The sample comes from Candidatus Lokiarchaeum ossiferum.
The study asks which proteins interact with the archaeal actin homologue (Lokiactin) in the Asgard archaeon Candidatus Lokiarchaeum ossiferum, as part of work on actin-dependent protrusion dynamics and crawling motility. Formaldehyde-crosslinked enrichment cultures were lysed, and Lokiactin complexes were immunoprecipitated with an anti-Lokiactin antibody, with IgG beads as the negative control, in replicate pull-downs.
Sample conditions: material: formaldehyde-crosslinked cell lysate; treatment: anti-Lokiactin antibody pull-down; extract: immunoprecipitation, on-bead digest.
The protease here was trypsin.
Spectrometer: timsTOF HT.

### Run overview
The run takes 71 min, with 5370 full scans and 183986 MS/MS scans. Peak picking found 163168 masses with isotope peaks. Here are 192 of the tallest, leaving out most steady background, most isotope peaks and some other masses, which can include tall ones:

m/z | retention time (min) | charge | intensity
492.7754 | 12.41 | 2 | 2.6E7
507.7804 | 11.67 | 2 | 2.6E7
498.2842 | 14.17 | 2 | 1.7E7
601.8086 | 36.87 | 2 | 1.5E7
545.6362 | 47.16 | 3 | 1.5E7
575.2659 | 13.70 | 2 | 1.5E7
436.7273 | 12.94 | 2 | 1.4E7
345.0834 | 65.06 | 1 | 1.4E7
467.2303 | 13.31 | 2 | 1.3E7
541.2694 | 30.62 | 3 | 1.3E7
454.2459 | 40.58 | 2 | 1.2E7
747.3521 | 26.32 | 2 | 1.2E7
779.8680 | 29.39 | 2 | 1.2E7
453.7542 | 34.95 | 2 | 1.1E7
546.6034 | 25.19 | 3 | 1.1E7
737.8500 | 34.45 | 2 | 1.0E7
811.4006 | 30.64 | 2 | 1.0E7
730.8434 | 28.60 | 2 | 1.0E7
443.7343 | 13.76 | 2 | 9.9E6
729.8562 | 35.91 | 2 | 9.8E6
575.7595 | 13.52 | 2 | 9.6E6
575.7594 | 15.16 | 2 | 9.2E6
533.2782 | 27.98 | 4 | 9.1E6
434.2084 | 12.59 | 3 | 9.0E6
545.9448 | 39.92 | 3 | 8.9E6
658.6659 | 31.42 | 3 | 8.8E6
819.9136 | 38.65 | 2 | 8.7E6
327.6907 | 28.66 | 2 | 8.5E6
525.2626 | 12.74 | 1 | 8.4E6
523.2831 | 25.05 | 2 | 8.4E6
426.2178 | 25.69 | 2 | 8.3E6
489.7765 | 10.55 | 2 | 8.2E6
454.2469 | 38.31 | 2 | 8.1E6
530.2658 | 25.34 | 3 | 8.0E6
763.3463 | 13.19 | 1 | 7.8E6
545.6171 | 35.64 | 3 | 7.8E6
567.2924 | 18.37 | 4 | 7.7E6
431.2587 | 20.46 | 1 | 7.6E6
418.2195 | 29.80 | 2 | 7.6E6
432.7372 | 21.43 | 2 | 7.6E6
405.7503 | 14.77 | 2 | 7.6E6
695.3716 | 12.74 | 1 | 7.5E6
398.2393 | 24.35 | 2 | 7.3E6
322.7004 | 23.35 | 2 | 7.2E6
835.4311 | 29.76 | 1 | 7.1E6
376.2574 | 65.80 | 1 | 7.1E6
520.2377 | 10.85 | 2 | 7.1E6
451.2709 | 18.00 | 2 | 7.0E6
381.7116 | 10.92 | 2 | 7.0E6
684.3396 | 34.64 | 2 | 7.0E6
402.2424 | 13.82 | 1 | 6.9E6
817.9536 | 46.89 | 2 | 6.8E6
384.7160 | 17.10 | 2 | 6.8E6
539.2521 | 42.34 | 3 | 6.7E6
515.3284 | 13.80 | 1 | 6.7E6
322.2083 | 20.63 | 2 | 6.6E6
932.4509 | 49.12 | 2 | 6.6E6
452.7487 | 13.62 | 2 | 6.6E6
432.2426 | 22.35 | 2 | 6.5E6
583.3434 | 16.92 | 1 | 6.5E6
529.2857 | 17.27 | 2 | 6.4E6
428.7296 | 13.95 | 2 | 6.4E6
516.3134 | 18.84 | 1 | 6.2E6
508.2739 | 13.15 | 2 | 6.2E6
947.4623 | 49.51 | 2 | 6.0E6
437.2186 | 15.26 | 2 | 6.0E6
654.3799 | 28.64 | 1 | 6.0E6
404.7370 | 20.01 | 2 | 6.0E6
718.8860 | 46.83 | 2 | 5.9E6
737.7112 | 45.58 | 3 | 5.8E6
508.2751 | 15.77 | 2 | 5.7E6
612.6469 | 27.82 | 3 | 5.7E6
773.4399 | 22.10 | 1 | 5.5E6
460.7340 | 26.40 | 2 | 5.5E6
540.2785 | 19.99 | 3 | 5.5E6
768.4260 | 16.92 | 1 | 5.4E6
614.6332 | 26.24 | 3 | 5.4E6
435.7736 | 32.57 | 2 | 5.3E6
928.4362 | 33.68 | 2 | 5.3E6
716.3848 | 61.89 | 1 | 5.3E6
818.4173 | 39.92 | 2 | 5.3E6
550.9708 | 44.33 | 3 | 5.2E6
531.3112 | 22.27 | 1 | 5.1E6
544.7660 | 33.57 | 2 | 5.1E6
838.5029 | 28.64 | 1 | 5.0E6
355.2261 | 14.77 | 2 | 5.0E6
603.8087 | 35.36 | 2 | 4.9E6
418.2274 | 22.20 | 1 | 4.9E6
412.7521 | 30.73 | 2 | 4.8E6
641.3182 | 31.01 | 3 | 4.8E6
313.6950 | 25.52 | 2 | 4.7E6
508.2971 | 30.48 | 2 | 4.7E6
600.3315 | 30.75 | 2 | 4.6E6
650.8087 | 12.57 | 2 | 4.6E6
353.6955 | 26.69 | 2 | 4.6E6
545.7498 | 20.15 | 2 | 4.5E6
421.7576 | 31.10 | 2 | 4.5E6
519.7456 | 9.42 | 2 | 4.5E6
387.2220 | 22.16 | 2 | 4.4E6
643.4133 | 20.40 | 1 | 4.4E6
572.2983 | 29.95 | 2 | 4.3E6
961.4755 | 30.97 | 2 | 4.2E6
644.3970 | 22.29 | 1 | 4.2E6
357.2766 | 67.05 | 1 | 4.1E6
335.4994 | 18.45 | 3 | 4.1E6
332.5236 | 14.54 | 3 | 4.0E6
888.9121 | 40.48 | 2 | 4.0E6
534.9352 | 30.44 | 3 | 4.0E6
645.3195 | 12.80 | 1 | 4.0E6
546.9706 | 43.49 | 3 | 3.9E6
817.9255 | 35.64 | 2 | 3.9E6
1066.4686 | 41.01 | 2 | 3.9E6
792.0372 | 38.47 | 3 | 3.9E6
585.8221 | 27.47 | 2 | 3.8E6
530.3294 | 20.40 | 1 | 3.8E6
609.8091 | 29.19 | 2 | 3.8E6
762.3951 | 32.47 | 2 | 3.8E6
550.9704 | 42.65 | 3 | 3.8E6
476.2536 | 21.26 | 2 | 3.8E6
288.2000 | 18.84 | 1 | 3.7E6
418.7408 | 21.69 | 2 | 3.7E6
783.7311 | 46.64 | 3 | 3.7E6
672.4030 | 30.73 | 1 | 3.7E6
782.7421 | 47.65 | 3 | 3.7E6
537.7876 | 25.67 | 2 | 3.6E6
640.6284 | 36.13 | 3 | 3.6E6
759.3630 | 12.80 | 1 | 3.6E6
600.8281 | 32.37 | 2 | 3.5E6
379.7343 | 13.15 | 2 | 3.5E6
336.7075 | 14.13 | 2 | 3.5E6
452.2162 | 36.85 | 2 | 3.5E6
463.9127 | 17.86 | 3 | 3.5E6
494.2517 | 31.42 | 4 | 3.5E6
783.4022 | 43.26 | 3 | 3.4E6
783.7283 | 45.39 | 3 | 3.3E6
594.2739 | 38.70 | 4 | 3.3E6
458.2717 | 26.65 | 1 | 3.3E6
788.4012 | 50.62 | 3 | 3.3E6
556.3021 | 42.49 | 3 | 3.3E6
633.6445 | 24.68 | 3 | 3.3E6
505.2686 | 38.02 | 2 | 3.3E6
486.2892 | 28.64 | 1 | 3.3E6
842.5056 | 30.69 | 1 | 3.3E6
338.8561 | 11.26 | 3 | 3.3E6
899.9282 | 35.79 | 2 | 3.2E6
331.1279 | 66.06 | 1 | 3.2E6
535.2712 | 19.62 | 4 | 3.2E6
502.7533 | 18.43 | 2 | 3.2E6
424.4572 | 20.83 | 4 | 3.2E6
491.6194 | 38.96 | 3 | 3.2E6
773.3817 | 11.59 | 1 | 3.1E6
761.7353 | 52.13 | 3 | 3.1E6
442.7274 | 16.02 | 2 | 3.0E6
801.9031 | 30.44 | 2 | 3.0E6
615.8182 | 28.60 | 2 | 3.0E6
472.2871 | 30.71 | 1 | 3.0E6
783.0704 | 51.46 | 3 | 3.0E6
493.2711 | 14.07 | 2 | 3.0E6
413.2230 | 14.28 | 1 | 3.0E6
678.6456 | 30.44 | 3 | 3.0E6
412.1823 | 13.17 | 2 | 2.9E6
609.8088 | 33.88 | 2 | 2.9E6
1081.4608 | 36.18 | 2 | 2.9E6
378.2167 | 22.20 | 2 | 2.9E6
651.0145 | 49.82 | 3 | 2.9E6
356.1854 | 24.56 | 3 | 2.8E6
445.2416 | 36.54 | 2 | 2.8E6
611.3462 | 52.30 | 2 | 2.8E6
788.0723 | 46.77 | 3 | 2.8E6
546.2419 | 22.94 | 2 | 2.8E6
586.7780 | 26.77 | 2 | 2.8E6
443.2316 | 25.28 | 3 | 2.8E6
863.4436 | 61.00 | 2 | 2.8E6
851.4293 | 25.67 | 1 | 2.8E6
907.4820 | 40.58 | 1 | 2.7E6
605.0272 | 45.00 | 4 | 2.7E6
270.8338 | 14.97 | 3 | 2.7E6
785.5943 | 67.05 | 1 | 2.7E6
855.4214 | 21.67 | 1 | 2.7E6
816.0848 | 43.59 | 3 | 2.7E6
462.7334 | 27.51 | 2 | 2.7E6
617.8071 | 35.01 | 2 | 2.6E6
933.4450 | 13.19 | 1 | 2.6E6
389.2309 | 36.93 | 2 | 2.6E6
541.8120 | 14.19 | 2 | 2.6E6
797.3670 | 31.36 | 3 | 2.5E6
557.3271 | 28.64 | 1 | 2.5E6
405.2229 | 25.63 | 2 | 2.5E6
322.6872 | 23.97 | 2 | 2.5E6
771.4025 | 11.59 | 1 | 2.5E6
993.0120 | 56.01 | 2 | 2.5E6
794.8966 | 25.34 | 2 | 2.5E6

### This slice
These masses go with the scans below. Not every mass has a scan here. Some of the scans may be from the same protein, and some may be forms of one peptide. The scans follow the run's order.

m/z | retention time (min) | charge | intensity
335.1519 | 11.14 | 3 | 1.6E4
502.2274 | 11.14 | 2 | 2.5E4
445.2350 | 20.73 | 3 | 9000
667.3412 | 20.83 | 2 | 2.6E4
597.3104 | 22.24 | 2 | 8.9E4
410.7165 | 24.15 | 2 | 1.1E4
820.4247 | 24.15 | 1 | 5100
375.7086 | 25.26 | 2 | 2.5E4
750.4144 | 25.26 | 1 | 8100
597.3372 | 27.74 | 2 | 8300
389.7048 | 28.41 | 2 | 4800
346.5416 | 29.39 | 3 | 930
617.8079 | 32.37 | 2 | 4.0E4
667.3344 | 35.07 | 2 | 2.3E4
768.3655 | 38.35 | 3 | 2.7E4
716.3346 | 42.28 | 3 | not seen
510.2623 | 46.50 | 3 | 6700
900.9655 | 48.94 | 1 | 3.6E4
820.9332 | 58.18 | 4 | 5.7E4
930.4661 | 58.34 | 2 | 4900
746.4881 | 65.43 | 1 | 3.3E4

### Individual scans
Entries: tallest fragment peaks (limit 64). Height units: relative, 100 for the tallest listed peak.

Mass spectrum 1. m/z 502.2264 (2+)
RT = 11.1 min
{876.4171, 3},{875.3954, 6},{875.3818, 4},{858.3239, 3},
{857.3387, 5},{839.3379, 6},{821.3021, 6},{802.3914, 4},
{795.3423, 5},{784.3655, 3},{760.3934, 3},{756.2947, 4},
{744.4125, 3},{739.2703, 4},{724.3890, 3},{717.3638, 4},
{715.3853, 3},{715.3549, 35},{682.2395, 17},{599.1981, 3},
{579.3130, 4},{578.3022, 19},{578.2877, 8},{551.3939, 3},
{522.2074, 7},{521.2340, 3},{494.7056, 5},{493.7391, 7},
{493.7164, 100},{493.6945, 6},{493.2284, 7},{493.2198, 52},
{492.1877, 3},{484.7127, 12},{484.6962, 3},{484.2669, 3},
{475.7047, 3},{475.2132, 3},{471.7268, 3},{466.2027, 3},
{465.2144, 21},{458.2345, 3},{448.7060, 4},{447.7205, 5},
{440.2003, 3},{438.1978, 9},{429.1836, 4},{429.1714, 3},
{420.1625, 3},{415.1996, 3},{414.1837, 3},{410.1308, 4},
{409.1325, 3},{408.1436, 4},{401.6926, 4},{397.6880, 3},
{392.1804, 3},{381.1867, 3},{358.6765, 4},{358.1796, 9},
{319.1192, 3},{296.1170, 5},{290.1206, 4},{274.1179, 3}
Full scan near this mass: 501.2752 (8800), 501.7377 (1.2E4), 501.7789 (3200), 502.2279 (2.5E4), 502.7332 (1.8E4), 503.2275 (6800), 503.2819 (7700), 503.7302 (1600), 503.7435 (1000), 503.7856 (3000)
Peak assignments: 358.1796 y6 2+, 408.1436 b3-H2O, 409.1325 b3-NH3, 420.1625 b7-H2O 2+, 429.1714 b7 2+, 429.1836 y7-H2O 2+, 438.1978 y7 2+, 465.2144 y4, 493.2198 prec-H2O 2+, 493.7164 prec-NH3 2+, 521.2340 b4-H2O, 522.2074 b4-NH3, 578.3022 y5, 682.2395 b5-NH3, 715.3549 y6, 739.2703 b6-NH3, 756.2947 b6, 839.3379 b7-H2O, 857.3387 b7, 875.3818 y7
Sequence: QC(cam)HIC(cam)GTK
ID confidence: 99%

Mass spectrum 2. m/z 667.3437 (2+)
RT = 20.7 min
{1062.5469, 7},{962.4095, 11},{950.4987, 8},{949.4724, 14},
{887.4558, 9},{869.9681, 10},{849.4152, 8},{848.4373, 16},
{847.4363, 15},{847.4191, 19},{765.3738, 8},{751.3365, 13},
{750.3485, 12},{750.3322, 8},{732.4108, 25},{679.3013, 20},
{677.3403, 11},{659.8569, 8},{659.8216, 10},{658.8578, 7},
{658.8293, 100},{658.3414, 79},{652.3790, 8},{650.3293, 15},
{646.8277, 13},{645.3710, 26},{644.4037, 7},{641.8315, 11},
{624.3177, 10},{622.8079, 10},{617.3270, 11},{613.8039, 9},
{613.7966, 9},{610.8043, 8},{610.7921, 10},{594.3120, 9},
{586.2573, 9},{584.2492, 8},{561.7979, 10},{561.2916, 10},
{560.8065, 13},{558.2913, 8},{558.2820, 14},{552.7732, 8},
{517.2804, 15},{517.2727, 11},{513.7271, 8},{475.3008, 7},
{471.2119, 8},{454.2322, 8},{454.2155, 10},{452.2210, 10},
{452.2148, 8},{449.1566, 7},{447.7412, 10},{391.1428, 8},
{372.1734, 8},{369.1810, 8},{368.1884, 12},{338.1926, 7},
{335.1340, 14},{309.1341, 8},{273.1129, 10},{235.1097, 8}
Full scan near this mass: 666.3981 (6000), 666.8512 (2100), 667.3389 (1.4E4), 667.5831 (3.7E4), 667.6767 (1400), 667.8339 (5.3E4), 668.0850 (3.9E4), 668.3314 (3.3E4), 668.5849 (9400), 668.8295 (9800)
Peak assignments: 368.1884 b4-H2O, 369.1810 b4-NH3, 517.2804 y4, 594.3120 y11-H2O 2+, 645.3710 y5, 658.3414 prec-H2O 2+, 658.8293 prec-NH3 2+, 732.4108 y6, 847.4363 y7
Sequence: QSGITDSKPLC(cam)K
ID confidence: 90%

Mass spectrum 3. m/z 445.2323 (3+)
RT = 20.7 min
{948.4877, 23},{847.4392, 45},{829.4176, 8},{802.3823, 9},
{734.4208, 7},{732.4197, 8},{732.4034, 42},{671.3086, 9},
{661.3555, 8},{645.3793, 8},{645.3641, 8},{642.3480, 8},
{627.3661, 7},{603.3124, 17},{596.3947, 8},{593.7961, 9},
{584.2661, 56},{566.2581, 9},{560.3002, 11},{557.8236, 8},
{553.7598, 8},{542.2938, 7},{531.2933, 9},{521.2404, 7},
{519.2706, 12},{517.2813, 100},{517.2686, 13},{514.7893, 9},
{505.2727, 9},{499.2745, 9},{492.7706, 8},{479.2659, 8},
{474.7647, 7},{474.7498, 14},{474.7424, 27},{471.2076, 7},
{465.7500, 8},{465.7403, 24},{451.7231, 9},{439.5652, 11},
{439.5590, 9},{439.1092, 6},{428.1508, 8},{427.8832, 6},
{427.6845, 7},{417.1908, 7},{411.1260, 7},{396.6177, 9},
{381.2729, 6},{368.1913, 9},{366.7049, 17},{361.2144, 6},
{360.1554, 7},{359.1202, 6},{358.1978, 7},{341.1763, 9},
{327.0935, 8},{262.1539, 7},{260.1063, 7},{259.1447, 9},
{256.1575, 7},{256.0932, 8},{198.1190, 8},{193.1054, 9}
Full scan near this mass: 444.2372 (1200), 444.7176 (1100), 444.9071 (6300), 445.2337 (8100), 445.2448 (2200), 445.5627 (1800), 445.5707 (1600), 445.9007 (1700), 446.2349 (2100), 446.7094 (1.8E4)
Same neutral mass as scan 2, at another charge and at about the same time. Recurring here: that scan's y4, y5, y6 and y7.
Peak assignments: 256.0932 b3-NH3, 259.1447 y4 2+, 358.1978 y6-NH3 2+, 366.7049 y6 2+, 368.1913 b4-H2O, 439.5590 prec-NH3 3+, 465.7403 y8-H2O 2+, 474.7424 y8 2+, 499.2745 y4-H2O, 505.2727 b10-H2O 2+, 517.2813 y4, 531.2933 y9 2+, 584.2661 b6-H2O, 603.3124 y11 2+, 645.3793 y5, 671.3086 b7-H2O, 732.4034 y6, 829.4176 y7-H2O, 847.4392 y7, 948.4877 y8
Sequence: QSGITDSKPLC(cam)K
ID confidence: 99%

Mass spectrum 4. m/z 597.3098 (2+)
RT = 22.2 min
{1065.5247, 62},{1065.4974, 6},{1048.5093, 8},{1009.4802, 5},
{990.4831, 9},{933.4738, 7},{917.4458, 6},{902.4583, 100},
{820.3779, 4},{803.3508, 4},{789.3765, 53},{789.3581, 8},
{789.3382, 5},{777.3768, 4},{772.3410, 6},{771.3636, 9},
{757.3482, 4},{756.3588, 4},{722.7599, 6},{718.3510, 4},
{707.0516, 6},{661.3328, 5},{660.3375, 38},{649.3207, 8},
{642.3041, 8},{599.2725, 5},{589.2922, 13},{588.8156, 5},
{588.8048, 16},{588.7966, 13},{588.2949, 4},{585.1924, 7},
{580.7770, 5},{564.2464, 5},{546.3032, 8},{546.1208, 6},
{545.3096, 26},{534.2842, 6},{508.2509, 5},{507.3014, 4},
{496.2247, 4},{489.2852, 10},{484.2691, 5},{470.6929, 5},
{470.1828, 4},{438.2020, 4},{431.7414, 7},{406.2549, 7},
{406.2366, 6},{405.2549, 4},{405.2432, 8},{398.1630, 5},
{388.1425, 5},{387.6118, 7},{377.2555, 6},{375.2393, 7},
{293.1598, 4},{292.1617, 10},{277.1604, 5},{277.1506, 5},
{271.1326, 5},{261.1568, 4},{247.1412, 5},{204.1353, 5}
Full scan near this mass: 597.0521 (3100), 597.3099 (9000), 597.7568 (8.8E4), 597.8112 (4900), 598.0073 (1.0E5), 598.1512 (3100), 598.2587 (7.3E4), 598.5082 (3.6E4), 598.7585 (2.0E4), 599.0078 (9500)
Peak assignments: 204.1353 y2, 261.1568 y3, 292.1617 b2, 377.2555 a3, 405.2549 b3, 534.2842 b4, 545.3096 y6, 588.2949 prec-H2O 2+, 588.7966 prec-NH3 2+, 649.3207 b5, 660.3375 y7, 771.3636 y8-H2O, 772.3410 y8-NH3, 789.3765 y8, 803.3508 b7-NH3, 820.3779 b7, 902.4583 y9, 933.4738 b8, 990.4831 b9, 1048.5093 y10-NH3, 1065.5247 y10
Sequence: KYIEDGNLGGK
ID confidence: 99%

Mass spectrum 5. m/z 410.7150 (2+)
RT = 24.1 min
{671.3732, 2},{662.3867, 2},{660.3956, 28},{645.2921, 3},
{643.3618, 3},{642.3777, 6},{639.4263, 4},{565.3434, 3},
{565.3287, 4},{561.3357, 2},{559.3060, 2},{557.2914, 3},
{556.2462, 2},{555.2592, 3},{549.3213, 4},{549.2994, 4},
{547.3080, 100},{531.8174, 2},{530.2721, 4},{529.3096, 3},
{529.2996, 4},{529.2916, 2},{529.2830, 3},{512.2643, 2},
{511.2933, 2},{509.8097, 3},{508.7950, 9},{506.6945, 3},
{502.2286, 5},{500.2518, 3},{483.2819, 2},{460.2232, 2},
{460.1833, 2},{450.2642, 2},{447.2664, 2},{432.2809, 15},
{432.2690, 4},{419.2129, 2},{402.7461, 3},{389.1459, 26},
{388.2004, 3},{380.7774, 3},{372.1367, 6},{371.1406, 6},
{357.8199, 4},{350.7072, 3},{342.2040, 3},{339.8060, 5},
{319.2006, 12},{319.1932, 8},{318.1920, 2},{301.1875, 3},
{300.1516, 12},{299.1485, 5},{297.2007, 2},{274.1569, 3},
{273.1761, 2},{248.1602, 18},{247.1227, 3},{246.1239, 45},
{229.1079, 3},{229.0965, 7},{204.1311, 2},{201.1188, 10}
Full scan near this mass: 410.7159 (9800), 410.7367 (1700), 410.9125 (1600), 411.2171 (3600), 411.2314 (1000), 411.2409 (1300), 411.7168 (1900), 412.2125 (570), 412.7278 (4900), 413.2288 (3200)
Peak assignments: 246.1239 a2, 248.1602 y2, 274.1569 y5 2+, 301.1875 y3-H2O, 319.2006 y3, 342.2040 int IDI, 371.1406 b3-H2O, 389.1459 b3, 432.2809 y4, 502.2286 b4, 529.2996 y5-H2O, 530.2721 y5-NH3, 547.3080 y5, 555.2592 b5-H2O, 642.3777 y6-H2O, 643.3618 y6-NH3, 660.3956 y6
Sequence: C(cam)IDIATK
ID confidence: 99%

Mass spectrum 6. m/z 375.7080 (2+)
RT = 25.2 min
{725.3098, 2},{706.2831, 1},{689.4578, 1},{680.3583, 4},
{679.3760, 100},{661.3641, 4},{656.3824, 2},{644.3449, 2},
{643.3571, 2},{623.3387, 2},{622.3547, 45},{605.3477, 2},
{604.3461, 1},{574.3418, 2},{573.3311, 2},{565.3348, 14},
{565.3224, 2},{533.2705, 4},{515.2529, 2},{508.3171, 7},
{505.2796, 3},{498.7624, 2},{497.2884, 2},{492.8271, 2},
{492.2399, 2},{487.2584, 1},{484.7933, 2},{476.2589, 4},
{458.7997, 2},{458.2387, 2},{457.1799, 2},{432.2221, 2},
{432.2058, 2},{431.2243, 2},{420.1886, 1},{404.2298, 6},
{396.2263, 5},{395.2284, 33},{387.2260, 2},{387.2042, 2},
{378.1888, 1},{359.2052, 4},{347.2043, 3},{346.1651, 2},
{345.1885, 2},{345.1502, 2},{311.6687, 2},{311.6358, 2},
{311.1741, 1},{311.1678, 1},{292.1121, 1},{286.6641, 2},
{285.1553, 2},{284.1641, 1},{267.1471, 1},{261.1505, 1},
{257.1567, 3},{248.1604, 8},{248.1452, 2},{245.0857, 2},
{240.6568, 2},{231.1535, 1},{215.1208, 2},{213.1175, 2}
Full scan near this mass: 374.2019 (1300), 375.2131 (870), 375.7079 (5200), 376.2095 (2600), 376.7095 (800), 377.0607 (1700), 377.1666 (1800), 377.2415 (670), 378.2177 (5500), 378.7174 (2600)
Peak assignments: 248.1604 y2, 285.1553 int GGGI, 395.2284 y3, 508.3171 y4, 565.3348 y5, 604.3461 y6-H2O, 622.3547 y6, 661.3641 y7-H2O, 679.3760 y7
Sequence: AGGGIFTK
ID confidence: 99%

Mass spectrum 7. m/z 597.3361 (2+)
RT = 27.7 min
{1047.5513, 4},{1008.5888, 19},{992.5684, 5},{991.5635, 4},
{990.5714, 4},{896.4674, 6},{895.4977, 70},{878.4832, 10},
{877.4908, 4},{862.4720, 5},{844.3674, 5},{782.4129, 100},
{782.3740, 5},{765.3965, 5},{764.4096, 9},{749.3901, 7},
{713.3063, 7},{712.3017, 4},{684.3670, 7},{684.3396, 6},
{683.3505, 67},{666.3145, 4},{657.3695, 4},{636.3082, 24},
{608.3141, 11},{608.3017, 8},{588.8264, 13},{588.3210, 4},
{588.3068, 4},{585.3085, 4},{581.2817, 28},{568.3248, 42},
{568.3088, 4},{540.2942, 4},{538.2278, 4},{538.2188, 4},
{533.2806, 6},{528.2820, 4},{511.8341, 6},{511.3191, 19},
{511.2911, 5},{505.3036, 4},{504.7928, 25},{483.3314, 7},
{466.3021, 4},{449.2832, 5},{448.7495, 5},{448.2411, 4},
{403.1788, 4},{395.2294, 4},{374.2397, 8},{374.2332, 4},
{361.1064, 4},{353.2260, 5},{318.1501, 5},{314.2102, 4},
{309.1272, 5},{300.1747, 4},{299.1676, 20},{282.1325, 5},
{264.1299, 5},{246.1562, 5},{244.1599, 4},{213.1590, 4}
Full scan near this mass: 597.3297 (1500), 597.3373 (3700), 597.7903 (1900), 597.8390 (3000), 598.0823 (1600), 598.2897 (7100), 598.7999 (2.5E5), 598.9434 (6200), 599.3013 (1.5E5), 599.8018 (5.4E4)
Peak assignments: 213.1590 int LV, 299.1676 b3, 309.1272 int GHN, 374.2397 y3, 395.2294 b4-NH3, 504.7928 y9 2+, 511.2911 y4, 511.3191 b5, 568.3248 y5, 588.3210 prec-H2O 2+, 588.8264 prec-NH3 2+, 666.3145 y6-NH3, 683.3505 y6, 764.4096 y7-H2O, 765.3965 y7-NH3, 782.4129 y7, 877.4908 y8-H2O, 878.4832 y8-NH3, 895.4977 y8, 990.5714 y9-H2O, 991.5635 y9-NH3, 992.5684 y9-NH3 M+1, 1008.5888 y9, 1047.5513 b10
Sequence: GQILVDGHNIK
ID confidence: 99%

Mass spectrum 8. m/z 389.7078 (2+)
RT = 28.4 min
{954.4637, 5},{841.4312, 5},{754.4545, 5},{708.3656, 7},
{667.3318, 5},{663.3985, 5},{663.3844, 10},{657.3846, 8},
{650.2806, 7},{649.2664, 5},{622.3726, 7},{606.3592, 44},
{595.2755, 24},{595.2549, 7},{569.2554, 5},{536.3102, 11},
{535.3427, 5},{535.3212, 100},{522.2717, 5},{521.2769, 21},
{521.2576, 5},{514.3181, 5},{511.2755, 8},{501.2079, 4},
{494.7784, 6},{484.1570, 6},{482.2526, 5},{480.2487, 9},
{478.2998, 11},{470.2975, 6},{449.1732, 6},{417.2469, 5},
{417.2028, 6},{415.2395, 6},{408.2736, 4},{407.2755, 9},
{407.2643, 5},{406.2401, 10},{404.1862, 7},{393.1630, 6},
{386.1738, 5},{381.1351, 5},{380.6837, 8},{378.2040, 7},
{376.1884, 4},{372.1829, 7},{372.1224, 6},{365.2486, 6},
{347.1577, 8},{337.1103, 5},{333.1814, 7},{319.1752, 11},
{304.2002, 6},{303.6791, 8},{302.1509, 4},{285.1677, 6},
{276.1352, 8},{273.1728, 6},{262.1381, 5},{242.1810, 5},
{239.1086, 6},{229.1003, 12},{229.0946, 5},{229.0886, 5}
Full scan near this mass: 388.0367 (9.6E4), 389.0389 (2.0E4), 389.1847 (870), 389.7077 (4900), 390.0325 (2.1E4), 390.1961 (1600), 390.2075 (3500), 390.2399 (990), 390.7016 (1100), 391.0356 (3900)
Peak assignments: 276.1352 int GAF, 303.6791 y6 2+, 407.2643 y3, 478.2998 y4, 501.2079 b6-H2O, 535.3212 y5, 606.3592 y6, 663.3844 y7
Sequence: DGAGAFIK
ID confidence: 80%

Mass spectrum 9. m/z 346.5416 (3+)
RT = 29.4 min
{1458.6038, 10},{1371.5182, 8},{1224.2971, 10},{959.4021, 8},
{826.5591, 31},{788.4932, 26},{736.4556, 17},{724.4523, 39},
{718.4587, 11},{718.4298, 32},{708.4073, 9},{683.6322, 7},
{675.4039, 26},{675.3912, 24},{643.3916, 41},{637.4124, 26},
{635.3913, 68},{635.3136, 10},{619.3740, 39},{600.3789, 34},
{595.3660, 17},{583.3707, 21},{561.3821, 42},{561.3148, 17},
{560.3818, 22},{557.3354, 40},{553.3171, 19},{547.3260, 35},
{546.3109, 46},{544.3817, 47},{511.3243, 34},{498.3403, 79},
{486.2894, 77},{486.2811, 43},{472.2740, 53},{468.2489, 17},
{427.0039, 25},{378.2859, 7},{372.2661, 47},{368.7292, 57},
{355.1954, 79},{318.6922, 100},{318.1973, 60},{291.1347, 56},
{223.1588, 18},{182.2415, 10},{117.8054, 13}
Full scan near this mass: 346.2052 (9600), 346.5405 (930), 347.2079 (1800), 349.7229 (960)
Peak assignments: 318.1973 y5 2+, 368.7292 y6 2+, 498.3403 y4, 635.3913 y5, 718.4298 y6-H2O, 736.4556 y6
Sequence: TTVTHLIPR
ID confidence: 90%

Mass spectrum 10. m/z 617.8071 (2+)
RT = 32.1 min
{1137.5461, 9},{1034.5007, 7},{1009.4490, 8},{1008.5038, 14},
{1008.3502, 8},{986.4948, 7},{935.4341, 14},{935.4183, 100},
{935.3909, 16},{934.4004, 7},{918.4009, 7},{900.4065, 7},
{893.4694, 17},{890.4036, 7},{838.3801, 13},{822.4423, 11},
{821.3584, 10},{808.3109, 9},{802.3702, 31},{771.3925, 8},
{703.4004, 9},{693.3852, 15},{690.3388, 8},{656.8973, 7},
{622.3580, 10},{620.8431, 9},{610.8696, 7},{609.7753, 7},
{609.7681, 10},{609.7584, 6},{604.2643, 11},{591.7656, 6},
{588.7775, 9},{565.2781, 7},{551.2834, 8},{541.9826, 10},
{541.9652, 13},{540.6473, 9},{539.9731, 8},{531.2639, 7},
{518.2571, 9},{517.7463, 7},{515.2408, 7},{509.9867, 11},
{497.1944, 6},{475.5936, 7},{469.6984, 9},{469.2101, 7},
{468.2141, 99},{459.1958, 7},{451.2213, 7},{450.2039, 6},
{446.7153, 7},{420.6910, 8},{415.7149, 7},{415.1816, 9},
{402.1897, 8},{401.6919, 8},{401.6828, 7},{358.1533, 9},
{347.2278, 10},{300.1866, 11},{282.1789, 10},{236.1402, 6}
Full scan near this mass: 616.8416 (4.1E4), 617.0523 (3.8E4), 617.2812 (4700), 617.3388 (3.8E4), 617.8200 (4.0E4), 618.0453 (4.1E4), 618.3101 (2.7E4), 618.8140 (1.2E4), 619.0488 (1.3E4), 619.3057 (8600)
Peak assignments: no assignments
Sequence: no reliable match

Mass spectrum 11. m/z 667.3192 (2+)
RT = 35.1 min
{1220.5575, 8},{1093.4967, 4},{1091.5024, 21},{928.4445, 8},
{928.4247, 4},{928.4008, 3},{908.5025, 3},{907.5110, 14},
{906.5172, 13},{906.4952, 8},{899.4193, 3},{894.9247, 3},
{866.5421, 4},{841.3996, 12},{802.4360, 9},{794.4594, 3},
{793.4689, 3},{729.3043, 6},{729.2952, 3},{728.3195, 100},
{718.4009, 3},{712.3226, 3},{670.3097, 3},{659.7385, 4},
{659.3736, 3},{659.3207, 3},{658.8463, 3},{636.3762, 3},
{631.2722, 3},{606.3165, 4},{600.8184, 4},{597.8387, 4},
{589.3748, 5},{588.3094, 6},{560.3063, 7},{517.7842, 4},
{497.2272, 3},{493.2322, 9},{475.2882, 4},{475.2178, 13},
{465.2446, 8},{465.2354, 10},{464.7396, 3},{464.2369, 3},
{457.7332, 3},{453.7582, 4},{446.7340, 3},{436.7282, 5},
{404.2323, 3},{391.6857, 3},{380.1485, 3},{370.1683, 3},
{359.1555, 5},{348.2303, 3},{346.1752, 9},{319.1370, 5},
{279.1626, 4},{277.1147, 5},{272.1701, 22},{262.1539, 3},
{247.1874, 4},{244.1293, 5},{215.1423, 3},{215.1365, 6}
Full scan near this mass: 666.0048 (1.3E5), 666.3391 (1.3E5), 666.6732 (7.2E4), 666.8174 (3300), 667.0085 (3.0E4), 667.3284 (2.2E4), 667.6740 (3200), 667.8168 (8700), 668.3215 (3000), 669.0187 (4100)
Peak assignments: 215.1365 a2, 272.1701 y2, 370.1683 y3-NH3, 380.1485 int EYS, 465.2354 a4, 475.2178 b4-H2O, 493.2322 b4, 588.3094 b5-H2O, 606.3165 b5, 631.2722 y5, 728.3195 y6, 841.3996 y7, 928.4445 y8, 1091.5024 y9, 1220.5575 y10
Sequence: IEYSLPEDDPR
ID confidence: 99%

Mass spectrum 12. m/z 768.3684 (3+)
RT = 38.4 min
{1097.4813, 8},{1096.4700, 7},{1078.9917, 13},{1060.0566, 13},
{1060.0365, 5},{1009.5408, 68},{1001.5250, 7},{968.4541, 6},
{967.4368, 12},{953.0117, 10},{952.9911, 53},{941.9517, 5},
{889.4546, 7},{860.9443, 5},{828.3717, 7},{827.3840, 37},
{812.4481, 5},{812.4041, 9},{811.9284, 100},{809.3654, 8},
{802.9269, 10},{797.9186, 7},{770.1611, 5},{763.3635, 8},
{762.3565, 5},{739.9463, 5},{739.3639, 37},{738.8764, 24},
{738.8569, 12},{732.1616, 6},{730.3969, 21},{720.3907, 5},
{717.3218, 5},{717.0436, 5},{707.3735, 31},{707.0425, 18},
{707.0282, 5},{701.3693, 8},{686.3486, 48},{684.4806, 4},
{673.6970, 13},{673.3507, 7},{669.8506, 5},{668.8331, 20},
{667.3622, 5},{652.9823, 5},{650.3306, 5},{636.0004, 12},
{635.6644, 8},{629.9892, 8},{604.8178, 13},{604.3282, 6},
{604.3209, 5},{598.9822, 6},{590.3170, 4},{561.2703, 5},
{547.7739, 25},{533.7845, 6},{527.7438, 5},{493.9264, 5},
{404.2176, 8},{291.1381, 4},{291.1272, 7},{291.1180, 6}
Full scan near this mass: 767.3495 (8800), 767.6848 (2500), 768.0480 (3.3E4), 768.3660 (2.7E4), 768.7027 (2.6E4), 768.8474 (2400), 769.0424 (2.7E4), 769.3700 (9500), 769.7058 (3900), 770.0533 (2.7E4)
Peak assignments: 547.7739 b9 2+, 561.2703 b4, 604.3209 b10 2+, 668.8331 b11 2+, 738.8569 y14 2+, 739.3639 b13-NH3 2+, 762.3565 prec-H2O 3+, 809.3654 y7, 812.4041 b14 2+, 827.3840 b6, 967.4368 y9, 1078.9917 b19 2+, 1096.4700 y10, 1097.4813 y10 M+1
Sequence: RQFEEHPGILEGTEAADFEK
ID confidence: 90%

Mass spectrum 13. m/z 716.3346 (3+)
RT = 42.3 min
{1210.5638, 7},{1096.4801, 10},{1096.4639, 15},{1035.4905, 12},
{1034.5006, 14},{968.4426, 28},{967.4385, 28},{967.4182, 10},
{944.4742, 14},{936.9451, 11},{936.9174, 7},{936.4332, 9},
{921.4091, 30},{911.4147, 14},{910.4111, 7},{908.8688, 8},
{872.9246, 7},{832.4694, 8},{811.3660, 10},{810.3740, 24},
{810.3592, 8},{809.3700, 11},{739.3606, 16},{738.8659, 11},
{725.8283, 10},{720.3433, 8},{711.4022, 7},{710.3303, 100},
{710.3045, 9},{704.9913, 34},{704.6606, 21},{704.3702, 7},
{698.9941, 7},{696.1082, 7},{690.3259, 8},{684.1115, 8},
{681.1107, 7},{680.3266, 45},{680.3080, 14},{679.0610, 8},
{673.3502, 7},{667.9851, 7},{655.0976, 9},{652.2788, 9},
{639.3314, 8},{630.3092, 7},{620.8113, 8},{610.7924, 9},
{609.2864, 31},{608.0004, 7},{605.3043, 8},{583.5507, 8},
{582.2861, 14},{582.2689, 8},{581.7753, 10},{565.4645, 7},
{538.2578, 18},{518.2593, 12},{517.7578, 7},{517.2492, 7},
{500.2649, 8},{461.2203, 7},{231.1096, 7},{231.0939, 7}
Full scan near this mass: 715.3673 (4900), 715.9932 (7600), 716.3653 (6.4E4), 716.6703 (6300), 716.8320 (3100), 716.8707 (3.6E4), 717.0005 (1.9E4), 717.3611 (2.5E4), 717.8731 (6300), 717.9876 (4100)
Relative to scan 12, this peptide measures about 156.10 Da lighter. Recurring here: that scan's y7, y9, y10 and y14 2+.
Peak assignments: 517.7578 b9-NH3 2+, 538.2578 y4, 581.7753 b10-H2O 2+, 582.2689 b10-NH3 2+, 609.2864 y5, 610.7924 b11-NH3 2+, 680.3266 y6, 710.3303 prec-H2O 3+, 725.8283 b13-NH3 2+, 738.8659 y14 2+, 809.3700 y7, 910.4111 y8, 921.4091 b8-NH3, 936.4332 b17 2+, 967.4385 y9, 968.4426 y9 M+1, 1034.5006 b9-NH3, 1096.4801 y10
Sequence: QFEEHPGILEGTEAADFEK
ID confidence: 99%

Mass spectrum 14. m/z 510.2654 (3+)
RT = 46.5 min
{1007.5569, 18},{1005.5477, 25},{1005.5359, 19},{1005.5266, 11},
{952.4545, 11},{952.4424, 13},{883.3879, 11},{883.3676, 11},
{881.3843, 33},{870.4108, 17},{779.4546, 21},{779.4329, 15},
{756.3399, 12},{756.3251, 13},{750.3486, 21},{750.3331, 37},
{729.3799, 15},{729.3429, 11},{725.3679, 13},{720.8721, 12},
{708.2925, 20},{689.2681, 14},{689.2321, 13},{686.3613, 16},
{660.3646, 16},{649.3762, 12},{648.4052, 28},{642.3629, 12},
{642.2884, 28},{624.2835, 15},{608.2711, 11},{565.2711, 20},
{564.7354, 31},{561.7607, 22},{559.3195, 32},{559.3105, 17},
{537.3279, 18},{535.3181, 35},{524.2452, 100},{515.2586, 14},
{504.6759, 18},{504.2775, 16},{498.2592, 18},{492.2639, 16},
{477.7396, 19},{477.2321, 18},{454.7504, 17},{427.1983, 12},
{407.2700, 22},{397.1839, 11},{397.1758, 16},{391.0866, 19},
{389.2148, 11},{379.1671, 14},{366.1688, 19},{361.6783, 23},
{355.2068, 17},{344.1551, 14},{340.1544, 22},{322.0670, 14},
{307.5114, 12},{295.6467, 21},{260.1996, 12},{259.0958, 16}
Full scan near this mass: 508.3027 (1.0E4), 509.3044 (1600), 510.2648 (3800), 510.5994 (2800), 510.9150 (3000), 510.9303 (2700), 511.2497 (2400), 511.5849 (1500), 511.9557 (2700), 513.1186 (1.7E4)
Peak assignments: 260.1996 y2, 407.2700 y3, 454.7504 y7 2+, 524.2452 b5, 535.3181 y4, 561.7607 b10 2+, 648.4052 y5, 720.8721 y12-NH3 2+, 729.3799 y12 2+, 750.3486 b7, 779.4546 y6, 881.3843 b8, 1005.5477 y8
Sequence: ASEHVPEMIQFIK
ID confidence: 99%

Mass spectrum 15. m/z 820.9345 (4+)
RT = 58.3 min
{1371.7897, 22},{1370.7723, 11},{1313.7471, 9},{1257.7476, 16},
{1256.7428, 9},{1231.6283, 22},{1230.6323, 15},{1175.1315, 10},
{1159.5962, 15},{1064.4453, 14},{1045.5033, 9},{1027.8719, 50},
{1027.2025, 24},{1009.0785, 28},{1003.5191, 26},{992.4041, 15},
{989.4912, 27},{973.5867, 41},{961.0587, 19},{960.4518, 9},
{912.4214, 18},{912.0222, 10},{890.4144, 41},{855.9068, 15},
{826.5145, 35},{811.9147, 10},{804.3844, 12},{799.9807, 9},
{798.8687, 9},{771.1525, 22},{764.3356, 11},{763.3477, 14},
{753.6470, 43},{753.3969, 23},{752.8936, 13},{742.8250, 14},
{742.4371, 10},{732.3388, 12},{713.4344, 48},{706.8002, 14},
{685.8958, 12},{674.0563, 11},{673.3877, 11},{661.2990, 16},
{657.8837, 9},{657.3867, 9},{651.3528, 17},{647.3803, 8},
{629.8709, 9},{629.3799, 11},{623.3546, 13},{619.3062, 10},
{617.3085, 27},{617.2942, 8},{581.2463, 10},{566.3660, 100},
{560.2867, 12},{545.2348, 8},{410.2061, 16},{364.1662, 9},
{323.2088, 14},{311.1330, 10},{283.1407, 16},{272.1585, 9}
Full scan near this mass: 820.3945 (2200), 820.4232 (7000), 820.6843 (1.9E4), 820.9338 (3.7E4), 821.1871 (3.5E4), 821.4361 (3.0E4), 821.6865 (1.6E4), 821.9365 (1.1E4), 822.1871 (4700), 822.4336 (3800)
Peak assignments: 272.1585 b3, 323.2088 int PPK, 566.3660 y5, 647.3803 int PPPELL, 657.3867 y12 2+, 657.8837 y12 2+ M+1, 661.2990 int PSTC(cam)SK, 685.8958 y13 2+, 713.4344 y6, 742.4371 y14 2+, 826.5145 y7, 890.4144 b17-H2O 2+, 912.0222 y17 2+, 973.5867 y8, 1009.0785 y19 2+, 1175.1315 y22 2+, 1256.7428 y11, 1313.7471 y12, 1370.7723 y13
Sequence: TVAPSTC(cam)SKATC(cam)PPPELLGGPSVFIFPPKPK
ID confidence: 40%

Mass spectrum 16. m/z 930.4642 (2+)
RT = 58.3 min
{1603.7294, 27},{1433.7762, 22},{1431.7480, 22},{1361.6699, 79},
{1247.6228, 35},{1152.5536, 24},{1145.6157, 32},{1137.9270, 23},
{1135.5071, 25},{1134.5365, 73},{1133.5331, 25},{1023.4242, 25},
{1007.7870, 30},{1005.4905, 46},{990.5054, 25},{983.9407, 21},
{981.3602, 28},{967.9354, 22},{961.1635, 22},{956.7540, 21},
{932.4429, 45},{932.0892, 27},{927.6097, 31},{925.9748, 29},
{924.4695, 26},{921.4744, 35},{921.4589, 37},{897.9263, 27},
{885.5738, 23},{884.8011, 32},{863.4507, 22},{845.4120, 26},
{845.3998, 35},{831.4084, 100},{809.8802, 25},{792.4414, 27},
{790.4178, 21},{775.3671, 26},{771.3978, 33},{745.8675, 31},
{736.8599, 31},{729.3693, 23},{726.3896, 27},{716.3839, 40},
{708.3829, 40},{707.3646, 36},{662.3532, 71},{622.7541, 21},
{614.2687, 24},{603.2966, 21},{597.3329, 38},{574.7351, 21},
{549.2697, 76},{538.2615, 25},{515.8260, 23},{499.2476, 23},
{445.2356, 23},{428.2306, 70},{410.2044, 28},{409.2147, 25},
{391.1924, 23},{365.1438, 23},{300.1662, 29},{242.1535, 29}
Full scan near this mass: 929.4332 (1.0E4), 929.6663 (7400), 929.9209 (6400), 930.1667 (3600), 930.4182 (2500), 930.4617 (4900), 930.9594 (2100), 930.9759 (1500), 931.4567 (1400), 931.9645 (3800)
Peak assignments: 242.1535 b3, 365.1438 y3, 499.2476 b5, 538.2615 b6-H2O, 549.2697 y5, 662.3532 y6, 726.3896 b8, 736.8599 y14-NH3 2+, 809.8802 y15 2+, 845.3998 y16 2+, 921.4589 prec-H2O 2+, 1005.4905 y9, 1134.5365 y10, 1247.6228 y11, 1361.6699 y13
Sequence: GIAEQGGLEEDVIALCDK
ID confidence: 99%

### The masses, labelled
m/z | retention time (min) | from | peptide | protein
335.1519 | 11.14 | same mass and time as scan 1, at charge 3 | QC(cam)HIC(cam)GTK | Phospholipase D-like domain-containing protein (A0ABY6HNF3)
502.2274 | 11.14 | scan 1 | QC(cam)HIC(cam)GTK | Phospholipase D-like domain-containing protein (A0ABY6HNF3)
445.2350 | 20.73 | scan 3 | QSGITDSKPLC(cam)K | Phospholipase D-like domain-containing protein (A0ABY6HNF3)
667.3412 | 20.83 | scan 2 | QSGITDSKPLC(cam)K | Phospholipase D-like domain-containing protein (A0ABY6HNF3)
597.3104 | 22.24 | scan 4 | KYIEDGNLGGK | hppA
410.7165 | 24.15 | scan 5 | C(cam)IDIATK | a variant or close relative of hppA
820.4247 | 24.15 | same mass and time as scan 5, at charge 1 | C(cam)IDIATK | a variant or close relative of hppA
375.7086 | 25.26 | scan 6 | AGGGIFTK | hppA
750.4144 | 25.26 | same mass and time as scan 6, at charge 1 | AGGGIFTK | hppA
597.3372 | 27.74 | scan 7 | GQILVDGHNIK | Vitamin B12 import ATP-binding protein BtuD (A0ABY6HW00)
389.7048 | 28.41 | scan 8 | DGAGAFIK (uncertain) | a variant or close relative of hppA, if the peptide is right
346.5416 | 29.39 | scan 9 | TTVTHLIPR | Vitamin B12 import ATP-binding protein BtuD (A0ABY6HW00)
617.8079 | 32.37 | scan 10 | unlabelled | -
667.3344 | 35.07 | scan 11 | IEYSLPEDDPR | hppA
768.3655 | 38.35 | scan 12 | RQFEEHPGILEGTEAADFEK | hppA
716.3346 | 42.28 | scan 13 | QFEEHPGILEGTEAADFEK | hppA
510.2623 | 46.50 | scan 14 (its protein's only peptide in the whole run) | ASEHVPEMIQFIK | cysS (rests on one peptide)
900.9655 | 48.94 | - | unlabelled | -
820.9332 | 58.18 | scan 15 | TVAPSTC(cam)SKATC(cam)PPPELLGGPSVFIFPPKPK (only a guess) | -
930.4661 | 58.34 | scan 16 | GIAEQGGLEEDVIALCDK | hppA
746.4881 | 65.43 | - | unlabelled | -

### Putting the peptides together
- Scans 1, 2 and 3: 2 peptides of Phospholipase D-like domain-containing protein (NEF87_000212, A0ABY6HNF3). These scans cover residues 276-295 of its 301 residues.
- Scans 4, 5, 6, 11, 12, 13 and 16: 7 peptides of K(+)-insensitive pyrophosphate-energized proton pump (hppA, A0ABY6HLR5) or of its close relatives. Scan 8 may belong here too.
- Scans 7 and 9: 2 peptides of Vitamin B12 import ATP-binding protein BtuD (NEF87_003970, A0ABY6HW00). These scans cover residues 376-384 and 391-401 of its 582 residues.